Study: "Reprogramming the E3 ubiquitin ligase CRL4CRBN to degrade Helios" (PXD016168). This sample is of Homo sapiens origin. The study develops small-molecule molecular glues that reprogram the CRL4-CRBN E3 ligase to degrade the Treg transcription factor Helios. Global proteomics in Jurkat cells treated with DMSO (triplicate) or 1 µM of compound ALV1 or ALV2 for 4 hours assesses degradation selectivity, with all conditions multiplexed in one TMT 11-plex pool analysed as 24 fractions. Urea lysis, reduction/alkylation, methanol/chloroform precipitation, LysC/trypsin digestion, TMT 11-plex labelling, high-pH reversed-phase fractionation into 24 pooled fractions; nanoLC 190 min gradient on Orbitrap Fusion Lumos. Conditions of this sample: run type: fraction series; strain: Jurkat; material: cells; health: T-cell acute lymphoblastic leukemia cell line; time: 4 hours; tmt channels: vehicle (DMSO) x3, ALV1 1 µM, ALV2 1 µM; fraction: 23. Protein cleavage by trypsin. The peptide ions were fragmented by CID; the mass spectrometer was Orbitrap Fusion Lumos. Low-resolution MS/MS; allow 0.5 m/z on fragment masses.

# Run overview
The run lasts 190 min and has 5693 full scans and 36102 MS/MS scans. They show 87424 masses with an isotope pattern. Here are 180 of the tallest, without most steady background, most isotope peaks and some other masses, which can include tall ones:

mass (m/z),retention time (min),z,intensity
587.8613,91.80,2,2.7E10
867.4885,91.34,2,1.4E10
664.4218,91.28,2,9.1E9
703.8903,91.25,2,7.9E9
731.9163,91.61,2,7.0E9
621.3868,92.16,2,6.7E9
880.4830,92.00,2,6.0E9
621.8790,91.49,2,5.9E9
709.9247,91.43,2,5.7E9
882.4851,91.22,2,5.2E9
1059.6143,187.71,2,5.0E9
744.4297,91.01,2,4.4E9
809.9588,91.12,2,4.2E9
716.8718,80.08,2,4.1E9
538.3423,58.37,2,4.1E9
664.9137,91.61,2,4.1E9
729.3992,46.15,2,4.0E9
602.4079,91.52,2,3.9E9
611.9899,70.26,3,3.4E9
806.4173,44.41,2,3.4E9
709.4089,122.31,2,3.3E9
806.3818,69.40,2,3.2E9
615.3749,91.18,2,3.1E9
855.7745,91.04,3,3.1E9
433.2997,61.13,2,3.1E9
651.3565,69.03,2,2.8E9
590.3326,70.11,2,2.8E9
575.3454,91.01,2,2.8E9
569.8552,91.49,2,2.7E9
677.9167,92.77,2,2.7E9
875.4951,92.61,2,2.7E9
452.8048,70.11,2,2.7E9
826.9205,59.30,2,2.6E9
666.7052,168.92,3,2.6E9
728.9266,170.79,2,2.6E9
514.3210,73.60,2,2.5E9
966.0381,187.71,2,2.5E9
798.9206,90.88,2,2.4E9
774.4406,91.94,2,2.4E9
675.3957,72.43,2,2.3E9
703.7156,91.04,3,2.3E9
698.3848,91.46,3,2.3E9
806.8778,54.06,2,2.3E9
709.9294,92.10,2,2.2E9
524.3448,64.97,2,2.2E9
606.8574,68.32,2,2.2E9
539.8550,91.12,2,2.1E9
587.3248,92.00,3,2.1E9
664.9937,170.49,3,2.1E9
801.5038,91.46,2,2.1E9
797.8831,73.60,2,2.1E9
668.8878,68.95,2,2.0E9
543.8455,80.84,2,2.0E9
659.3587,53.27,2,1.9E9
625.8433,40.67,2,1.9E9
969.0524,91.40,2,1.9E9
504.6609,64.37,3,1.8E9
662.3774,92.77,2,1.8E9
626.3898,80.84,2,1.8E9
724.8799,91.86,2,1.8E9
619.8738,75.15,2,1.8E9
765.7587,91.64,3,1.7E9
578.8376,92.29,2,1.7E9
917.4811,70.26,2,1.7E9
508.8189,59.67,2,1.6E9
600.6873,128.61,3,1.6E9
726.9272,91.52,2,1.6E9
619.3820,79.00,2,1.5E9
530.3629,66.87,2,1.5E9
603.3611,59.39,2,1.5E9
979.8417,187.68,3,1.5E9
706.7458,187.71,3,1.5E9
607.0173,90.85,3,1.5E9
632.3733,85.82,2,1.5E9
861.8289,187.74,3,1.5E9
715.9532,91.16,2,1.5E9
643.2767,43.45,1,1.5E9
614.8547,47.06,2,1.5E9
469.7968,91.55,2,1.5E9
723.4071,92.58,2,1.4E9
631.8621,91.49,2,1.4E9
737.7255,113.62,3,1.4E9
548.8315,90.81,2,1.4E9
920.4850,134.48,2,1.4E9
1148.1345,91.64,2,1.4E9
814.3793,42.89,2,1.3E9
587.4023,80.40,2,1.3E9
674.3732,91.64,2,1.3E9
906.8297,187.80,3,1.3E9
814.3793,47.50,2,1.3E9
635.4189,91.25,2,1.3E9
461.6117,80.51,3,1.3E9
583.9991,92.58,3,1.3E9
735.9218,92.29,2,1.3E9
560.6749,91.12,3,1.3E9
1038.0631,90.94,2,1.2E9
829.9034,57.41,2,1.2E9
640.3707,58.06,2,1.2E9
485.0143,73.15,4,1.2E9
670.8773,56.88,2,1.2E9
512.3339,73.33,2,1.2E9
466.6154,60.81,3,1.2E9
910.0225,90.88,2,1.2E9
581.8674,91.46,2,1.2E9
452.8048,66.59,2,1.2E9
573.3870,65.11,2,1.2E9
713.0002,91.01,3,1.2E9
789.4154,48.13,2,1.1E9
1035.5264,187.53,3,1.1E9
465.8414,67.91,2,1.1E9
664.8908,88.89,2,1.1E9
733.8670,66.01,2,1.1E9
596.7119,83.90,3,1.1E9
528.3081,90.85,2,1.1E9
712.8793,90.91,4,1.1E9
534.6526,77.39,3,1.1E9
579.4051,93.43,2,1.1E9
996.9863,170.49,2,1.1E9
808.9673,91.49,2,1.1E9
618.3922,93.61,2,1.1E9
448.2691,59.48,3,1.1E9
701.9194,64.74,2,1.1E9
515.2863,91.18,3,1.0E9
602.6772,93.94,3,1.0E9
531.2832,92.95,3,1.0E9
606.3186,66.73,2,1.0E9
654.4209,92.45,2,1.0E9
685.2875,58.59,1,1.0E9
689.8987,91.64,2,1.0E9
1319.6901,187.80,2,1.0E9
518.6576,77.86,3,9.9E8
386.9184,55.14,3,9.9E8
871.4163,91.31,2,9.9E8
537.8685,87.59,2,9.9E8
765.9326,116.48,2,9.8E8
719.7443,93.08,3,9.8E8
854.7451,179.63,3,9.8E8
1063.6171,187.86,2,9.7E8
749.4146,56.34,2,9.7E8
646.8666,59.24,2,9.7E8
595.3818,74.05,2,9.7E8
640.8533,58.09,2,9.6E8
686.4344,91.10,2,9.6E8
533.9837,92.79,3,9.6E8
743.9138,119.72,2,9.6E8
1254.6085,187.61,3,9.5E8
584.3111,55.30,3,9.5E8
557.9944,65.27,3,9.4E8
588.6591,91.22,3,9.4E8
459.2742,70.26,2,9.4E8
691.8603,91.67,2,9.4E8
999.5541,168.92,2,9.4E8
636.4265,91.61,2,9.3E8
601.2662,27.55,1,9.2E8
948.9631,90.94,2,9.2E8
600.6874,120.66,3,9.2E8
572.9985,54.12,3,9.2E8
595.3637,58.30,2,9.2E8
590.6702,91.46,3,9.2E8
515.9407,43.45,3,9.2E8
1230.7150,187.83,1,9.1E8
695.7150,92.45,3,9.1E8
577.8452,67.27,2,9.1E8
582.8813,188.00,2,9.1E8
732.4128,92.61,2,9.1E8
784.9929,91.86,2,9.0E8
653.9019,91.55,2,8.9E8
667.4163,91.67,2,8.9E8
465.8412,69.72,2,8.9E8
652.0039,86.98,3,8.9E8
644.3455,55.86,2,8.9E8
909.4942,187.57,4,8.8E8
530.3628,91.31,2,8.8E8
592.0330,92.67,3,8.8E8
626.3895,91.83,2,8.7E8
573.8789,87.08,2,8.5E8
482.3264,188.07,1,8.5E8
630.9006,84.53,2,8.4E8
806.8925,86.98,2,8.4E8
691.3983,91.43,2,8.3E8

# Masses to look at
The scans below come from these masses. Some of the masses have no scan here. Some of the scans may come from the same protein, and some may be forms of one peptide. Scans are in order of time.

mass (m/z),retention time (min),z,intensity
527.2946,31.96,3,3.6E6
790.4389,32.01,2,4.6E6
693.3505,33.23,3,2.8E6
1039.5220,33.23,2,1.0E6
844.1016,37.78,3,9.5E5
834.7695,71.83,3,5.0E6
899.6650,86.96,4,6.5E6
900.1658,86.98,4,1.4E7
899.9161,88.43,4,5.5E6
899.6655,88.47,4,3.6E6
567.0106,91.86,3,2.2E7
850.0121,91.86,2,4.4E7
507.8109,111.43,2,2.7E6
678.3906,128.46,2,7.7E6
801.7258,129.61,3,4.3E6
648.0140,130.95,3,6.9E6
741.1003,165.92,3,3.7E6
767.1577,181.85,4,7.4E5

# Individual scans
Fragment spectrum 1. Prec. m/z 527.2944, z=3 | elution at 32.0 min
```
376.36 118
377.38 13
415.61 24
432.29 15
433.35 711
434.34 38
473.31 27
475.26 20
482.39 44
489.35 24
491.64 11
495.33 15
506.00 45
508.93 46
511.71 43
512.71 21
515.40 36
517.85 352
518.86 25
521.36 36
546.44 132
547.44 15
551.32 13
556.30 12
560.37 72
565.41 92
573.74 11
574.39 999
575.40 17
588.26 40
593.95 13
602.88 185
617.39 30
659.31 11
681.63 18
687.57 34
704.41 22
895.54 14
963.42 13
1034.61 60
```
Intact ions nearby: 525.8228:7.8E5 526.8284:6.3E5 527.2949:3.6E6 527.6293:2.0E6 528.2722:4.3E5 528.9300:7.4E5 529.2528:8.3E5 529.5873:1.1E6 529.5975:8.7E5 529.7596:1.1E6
First choice: (tmt)-GTTAGSSGDALGK(tmt), confident
What each peak is:
376.36: y1
377.38: y1+i
433.35: y2
434.34: y2+i
489.35: b3
508.93: b10-H2O^2
517.85: b10^2
521.36: prec-H2O^3
546.44: y3
547.44: y3+i
560.37: b4
565.41: b11-H2O^2
574.39: b11^2
602.88: b12^2
704.41: b6
1034.61: b10

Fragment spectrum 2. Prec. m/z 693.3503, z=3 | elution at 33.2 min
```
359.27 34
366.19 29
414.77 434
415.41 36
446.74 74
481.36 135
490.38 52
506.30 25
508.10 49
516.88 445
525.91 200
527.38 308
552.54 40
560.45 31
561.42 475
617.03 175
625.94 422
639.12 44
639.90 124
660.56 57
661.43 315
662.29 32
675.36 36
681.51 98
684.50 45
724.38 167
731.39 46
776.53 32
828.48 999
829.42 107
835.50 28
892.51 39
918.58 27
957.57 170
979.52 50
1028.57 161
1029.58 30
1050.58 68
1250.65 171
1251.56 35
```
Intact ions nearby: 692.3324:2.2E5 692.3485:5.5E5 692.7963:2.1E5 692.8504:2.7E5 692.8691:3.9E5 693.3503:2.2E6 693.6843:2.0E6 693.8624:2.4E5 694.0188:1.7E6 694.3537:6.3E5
First choice: (tmt)-EPAPPNGSAAEPPTEAASR, confident
What each peak is:
359.27: b1
366.19: y7^2
414.77: y8^2
516.88: b9-H2O^2
525.91: b9^2
527.38: b3
552.54: b10-H2O^2
561.42: b10^2
617.03: b11-H2O^2
625.94: b11^2
731.39: y7
776.53: y16^2
828.48: y8
829.42: y8+i
835.50: b6
892.51: b7
957.57: y9
979.52: b8
1028.57: y10
1029.58: y10+i
1050.58: b9
1250.65: b11
1251.56: b11+i

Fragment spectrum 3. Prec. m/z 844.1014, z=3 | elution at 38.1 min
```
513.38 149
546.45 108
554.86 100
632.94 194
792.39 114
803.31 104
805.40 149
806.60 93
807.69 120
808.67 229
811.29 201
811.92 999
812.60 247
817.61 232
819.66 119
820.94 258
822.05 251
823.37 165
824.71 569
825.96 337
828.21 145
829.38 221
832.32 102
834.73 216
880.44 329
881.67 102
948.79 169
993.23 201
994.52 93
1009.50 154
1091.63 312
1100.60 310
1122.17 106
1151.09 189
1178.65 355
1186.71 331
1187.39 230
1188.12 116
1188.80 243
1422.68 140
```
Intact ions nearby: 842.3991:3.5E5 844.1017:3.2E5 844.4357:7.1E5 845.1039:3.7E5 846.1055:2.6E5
First choice: (tmt)-TSQC(cam)SSPSLSASPGSPTRPQIR, fairly confident
What each peak is:
513.38: y4
546.45: b3
554.86: y10^2
632.94: b10^2
823.37: b15-H2O^2
832.32: b15^2
880.44: b6
993.23: y19^2
994.52: y9-NH3
1009.50: b18^2
1091.63: y10-NH3 or y21-H2O^2
1100.60: y21^2
1122.17: b20^2
1178.65: b21^2
1422.68: b12

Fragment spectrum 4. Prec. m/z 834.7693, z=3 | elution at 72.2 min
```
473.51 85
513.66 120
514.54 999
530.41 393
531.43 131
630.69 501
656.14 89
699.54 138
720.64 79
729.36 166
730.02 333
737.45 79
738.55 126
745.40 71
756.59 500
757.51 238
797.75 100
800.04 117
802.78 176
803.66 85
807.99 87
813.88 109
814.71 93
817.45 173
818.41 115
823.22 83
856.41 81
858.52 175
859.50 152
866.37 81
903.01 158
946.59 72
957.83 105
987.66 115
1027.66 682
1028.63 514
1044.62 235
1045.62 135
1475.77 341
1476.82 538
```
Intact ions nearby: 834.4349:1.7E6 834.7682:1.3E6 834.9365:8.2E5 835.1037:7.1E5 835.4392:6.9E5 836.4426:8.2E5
First choice: (tmt)-MQAGQISVQSSEPSSPEPGK(tmt), fairly confident
What each peak is:
473.51: b7^2
514.54: y8^2
530.41: y3
531.43: y3+i
630.69: b10^2
730.02: y12^2
738.55: b12^2 or y5-H2O
745.40: b5
756.59: y5
757.51: y5+i
823.22: y14^2
858.52: b6
1027.66: y8
1028.63: y8+i
1044.62: b8
1045.62: b8+i
1475.77: b12

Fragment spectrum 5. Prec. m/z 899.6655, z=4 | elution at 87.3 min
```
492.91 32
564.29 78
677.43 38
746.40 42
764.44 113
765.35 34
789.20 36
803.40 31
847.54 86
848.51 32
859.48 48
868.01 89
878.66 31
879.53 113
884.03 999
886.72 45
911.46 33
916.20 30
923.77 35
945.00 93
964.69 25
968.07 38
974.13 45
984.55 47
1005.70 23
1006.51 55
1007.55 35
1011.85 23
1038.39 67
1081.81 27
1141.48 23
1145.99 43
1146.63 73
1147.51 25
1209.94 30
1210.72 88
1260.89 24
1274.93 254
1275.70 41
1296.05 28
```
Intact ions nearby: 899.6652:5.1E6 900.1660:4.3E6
First choice: (tmt)-EEEELFPESERPEMLSEQEHM(ox)SISGSSAR, confident
What each peak is:
564.29: y6
677.43: y7
764.44: y8
765.35: y8+i
859.48: b5
911.46: y9
945.00: b21^3 or y25-H2O^3
1006.51: b6
1007.55: b6+i
1145.99: b17^2
1274.93: b19^2

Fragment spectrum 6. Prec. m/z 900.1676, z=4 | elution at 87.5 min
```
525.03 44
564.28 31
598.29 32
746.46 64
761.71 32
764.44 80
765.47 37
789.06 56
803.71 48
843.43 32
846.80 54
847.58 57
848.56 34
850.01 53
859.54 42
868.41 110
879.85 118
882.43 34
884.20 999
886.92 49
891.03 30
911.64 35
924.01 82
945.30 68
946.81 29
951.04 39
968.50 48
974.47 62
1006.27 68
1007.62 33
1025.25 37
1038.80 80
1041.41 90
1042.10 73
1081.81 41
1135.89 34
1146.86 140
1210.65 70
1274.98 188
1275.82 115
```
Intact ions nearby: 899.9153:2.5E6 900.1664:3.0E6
First choice: (tmt)-EEEELFPESERPEMLSEQEHM(ox)SISGSSAR picked at isotope +2, fairly confident
What each peak is:
564.28: y6
764.44: y8
765.47: y8+i
859.54: b5
911.64: y9
1081.81: b16^2
1274.98: b19^2

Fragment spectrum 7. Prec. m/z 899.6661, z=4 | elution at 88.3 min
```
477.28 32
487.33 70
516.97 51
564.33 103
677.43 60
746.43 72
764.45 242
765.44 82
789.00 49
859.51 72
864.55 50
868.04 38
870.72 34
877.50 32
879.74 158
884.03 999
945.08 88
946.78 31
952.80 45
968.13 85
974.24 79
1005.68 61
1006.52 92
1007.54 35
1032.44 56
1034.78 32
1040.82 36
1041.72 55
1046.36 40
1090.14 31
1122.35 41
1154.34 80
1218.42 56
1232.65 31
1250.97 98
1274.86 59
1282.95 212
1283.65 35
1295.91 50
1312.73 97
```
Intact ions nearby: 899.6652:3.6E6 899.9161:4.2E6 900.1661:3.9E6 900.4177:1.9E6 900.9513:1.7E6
The same precursor as scan 5. A modification may sit on another residue here, which would move the fragments between the two sites. Shared peaks include that scan's b5, b6, y6, y7 and y8.
First choice: (tmt)-EEEELFPESERPEM(ox)LSEQEHMSISGSSAR, fairly confident
What each peak is:
477.28: y5
516.97: y10^2
564.33: y6
677.43: y7
764.45: y8
765.44: y8+i
859.51: b5
877.50: y9-H2O
945.08: b21^3 or y25-H2O^3
968.13: b22-H2O^3 or b22-NH3^3
1006.52: b6
1007.54: b6+i
1032.44: y10
1154.34: b17^2
1232.65: b8
1282.95: b19^2
1295.91: y23^2

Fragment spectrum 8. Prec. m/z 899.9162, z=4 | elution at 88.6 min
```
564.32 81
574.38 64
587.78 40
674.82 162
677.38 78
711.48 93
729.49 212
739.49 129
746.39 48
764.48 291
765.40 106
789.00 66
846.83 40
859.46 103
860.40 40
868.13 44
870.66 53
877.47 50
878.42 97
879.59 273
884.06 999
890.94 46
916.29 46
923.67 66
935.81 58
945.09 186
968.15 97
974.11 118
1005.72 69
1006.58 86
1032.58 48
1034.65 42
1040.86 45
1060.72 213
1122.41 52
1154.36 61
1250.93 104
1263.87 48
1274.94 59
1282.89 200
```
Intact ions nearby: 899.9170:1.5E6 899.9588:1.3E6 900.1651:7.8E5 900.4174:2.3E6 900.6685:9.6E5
First choice: (tmt)-EEEELFPESERPEM(ox)LSEQEHMSISGSSAR picked at isotope +1, fairly confident
What each peak is:
564.32: y6
677.38: y7
764.48: y8
765.40: y8+i
859.46: b5
860.40: b5+i
877.47: y9-H2O
878.42: y9-NH3
945.09: b21^3 or y25-H2O^3
974.11: b22^3
1006.58: b6
1032.58: y10
1154.36: b17^2
1282.89: b19^2

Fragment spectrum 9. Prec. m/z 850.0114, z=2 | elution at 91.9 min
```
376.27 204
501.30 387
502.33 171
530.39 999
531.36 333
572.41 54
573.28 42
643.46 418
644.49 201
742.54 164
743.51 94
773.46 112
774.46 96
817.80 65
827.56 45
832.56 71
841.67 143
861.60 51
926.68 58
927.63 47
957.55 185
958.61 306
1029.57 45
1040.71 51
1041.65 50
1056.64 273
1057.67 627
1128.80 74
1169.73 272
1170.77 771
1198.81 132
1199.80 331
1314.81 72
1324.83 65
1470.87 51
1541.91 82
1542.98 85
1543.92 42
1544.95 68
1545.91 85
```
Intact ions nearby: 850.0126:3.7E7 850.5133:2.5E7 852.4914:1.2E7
First choice: (tmt)-GVDASNALVLPGK(tmt), confident
What each peak is:
376.27: y1
501.30: b3
502.33: b3+i
530.39: y3
531.36: y3+i
572.41: b4
643.46: y4
644.49: y4+i
742.54: y5
743.51: y5+i
773.46: b6
827.56: b7-NH3
926.68: y7
957.55: b8
1040.71: y8
1056.64: b9
1169.73: b10
1198.81: y10

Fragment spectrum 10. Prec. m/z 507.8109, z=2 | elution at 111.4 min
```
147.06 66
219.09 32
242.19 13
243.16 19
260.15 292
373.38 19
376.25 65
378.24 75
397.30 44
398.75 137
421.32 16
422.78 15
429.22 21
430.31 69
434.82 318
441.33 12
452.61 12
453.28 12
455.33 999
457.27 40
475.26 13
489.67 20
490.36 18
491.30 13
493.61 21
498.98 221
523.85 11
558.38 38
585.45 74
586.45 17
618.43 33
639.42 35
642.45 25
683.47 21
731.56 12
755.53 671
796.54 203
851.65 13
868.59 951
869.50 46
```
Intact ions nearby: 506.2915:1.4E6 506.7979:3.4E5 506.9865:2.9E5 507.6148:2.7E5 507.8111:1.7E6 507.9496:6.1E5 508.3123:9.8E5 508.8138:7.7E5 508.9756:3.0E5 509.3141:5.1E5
First choice: (tmt)-NLQGLLQ, confident
What each peak is:
147.06: y1
260.15: y2
429.22: a2
430.31: y4
457.27: b2
498.98: prec-H2O^2
558.38: y5
585.45: b3
586.45: b3+i
642.45: b4
755.53: b5
868.59: b6
869.50: b6+i

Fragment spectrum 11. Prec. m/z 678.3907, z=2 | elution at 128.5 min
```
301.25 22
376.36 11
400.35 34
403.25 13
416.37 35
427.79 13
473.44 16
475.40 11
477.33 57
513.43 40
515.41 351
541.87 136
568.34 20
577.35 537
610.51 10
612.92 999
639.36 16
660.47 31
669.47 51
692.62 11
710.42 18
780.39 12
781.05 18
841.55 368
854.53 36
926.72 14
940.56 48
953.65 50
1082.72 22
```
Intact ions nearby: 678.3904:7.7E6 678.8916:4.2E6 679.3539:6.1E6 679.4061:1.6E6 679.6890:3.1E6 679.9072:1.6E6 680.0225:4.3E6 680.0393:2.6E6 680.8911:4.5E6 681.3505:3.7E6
First choice: (tmt)-SVVPGGGAVEAAL, confident
What each peak is:
403.25: y4
416.37: b2
515.41: b3
541.87: b10^2
841.55: y10
854.53: b8
940.56: y11
953.65: b9
1082.72: b10

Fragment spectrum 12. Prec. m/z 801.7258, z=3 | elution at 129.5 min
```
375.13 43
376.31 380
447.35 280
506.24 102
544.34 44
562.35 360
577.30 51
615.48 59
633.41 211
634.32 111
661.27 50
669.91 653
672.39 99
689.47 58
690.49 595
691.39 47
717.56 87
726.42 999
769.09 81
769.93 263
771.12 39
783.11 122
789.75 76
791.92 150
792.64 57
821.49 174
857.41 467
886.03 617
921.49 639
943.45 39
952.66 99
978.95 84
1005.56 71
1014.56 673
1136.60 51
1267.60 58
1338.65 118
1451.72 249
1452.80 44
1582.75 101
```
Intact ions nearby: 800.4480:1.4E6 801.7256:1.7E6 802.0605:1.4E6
First choice: (tmt)-SSLDSNSSEMAIMMGADAK(tmt), confident
What each peak is:
376.31: y1
447.35: y2
544.34: y3-H2O
562.35: y3
615.48: y4-H2O
633.41: y4
669.91: b11^2
672.39: y5-H2O
690.49: y5
717.56: b12-H2O^2
726.42: b12^2
783.11: b13-H2O^2
791.92: b13^2
821.49: y6
857.41: b14^2
886.03: b15^2
921.49: b16^2
952.66: y7
978.95: b17^2
1005.56: b18-H2O^2
1014.56: b18^2
1338.65: b11
1451.72: b12
1452.80: b12+i
1582.75: b13

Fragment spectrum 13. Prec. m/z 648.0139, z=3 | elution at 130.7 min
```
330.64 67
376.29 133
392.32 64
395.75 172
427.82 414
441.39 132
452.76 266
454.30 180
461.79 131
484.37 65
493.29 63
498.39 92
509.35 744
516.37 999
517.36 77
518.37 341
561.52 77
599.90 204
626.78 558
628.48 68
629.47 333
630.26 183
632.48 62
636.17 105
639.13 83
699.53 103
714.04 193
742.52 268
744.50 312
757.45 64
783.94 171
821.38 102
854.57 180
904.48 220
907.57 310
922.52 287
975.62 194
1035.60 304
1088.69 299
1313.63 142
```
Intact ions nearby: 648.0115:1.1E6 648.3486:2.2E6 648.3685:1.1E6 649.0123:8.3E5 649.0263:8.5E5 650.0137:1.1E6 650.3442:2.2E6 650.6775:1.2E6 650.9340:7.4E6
First choice: unassigned

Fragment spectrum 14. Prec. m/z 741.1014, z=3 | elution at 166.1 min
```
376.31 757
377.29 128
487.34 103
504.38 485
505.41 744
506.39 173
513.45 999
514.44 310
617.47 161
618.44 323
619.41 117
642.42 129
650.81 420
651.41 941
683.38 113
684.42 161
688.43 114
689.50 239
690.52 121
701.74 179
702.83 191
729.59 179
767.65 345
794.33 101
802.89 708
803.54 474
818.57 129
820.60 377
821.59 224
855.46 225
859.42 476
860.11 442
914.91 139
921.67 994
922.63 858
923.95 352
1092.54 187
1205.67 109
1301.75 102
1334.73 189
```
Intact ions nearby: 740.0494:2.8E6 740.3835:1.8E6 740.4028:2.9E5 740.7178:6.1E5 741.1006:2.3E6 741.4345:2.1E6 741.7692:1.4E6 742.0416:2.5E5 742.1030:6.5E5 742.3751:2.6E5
First choice: (tmt)-LGLPPLTPEQ(deam)QEALQK(tmt), tentative or (tmt)-LGLPPLTPEQQ(deam)EALQK(tmt), doubtful or (tmt)-LGLPPLTPEQQEALQ(deam)K(tmt), doubtful
Localization is not certain.
What each peak is (first sequence):
376.31: y1
377.29: y1+i
487.34: y2-NH3
504.38: y2
513.45: b3
514.44: b3+i
617.47: y3
650.81: y9^2
688.43: y4
689.50: b5-H2O
690.52: b5-H2O+i
701.74: y10^2
702.83: b11^2
767.65: b12^2
802.89: b13^2
820.60: b6
821.59: b6+i
855.46: y13^2
859.42: b14^2
921.67: b7
923.95: b15^2

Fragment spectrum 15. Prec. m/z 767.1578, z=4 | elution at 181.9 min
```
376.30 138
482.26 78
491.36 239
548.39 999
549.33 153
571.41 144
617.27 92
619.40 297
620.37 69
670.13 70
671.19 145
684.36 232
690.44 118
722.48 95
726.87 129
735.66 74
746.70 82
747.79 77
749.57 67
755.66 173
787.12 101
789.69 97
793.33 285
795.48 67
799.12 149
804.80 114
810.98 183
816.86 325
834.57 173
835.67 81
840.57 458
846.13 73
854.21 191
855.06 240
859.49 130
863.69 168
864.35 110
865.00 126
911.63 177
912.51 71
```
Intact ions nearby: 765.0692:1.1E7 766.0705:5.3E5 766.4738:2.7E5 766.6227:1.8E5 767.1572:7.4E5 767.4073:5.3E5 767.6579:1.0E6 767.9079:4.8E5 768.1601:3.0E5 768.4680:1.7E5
First choice: (ac)-ATATIALQVNGQQGGGSEPAAAAAVVAAGDK(tmt), fairly confident
What each peak is:
376.30: y1
482.26: b5-H2O
491.36: y2
548.39: y3
549.33: y3+i
571.41: b6
619.40: y4
620.37: y4+i
684.36: b7
690.44: y5
726.87: b15^2
735.66: y14^2
755.66: b16^2
795.48: b8-NH3
863.69: b18^2
911.63: b9
912.51: b9+i

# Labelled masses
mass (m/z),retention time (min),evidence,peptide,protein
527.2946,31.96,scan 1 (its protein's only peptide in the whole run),(tmt)-GTTAGSSGDALGK(tmt),TCF3 (rests on one peptide)
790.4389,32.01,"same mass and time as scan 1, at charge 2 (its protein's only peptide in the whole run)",(tmt)-GTTAGSSGDALGK(tmt),TCF3 (rests on one peptide)
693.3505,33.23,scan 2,(tmt)-EPAPPNGSAAEPPTEAASR,PALM
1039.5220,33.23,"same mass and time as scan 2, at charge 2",(tmt)-EPAPPNGSAAEPPTEAASR,PALM
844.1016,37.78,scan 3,(tmt)-TSQC(cam)SSPSLSASPGSPTRPQIR,ZEB1
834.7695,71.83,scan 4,(tmt)-MQAGQISVQSSEPSSPEPGK(tmt),ZEB1
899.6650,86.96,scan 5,(tmt)-EEEELFPESERPEMLSEQEHM(ox)SISGSSAR,PUF60
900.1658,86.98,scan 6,(tmt)-EEEELFPESERPEMLSEQEHM(ox)SISGSSAR picked at isotope +2,PUF60
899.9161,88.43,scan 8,(tmt)-EEEELFPESERPEM(ox)LSEQEHMSISGSSAR picked at isotope +1,PUF60
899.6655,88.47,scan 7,(tmt)-EEEELFPESERPEM(ox)LSEQEHMSISGSSAR,PUF60
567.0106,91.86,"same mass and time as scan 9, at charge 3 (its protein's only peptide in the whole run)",(tmt)-GVDASNALVLPGK(tmt),DHX37 (rests on one peptide)
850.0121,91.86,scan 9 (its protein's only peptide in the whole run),(tmt)-GVDASNALVLPGK(tmt),DHX37 (rests on one peptide)
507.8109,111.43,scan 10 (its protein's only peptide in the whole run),(tmt)-NLQGLLQ,HSPBP1 (rests on one peptide)
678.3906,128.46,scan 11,(tmt)-SVVPGGGAVEAAL,TCP1
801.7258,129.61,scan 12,(tmt)-SSLDSNSSEMAIMMGADAK(tmt),DENND4C
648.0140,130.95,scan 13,unknown,-
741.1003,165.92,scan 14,(tmt)-LGLPPLTPEQ(deam)QEALQK(tmt) (site uncertain),PUF60
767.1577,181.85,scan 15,(ac)-ATATIALQVNGQQGGGSEPAAAAAVVAAGDK(tmt),PUF60

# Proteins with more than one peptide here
- Scans 3 and 4: 2 peptides of Zinc finger E-box-binding homeobox 1 (ZEB1, P37275). These scans cover residues 308-329 and 632-651 of its 1124 residues.
- Scans 5, 6, 7, 8, 14 and 15: 3 peptides of Poly(U)-binding-splicing factor PUF60 (PUF60, Q9UHX1). These scans cover residues 2-32, 54-69 and 420-448 of its 559 residues.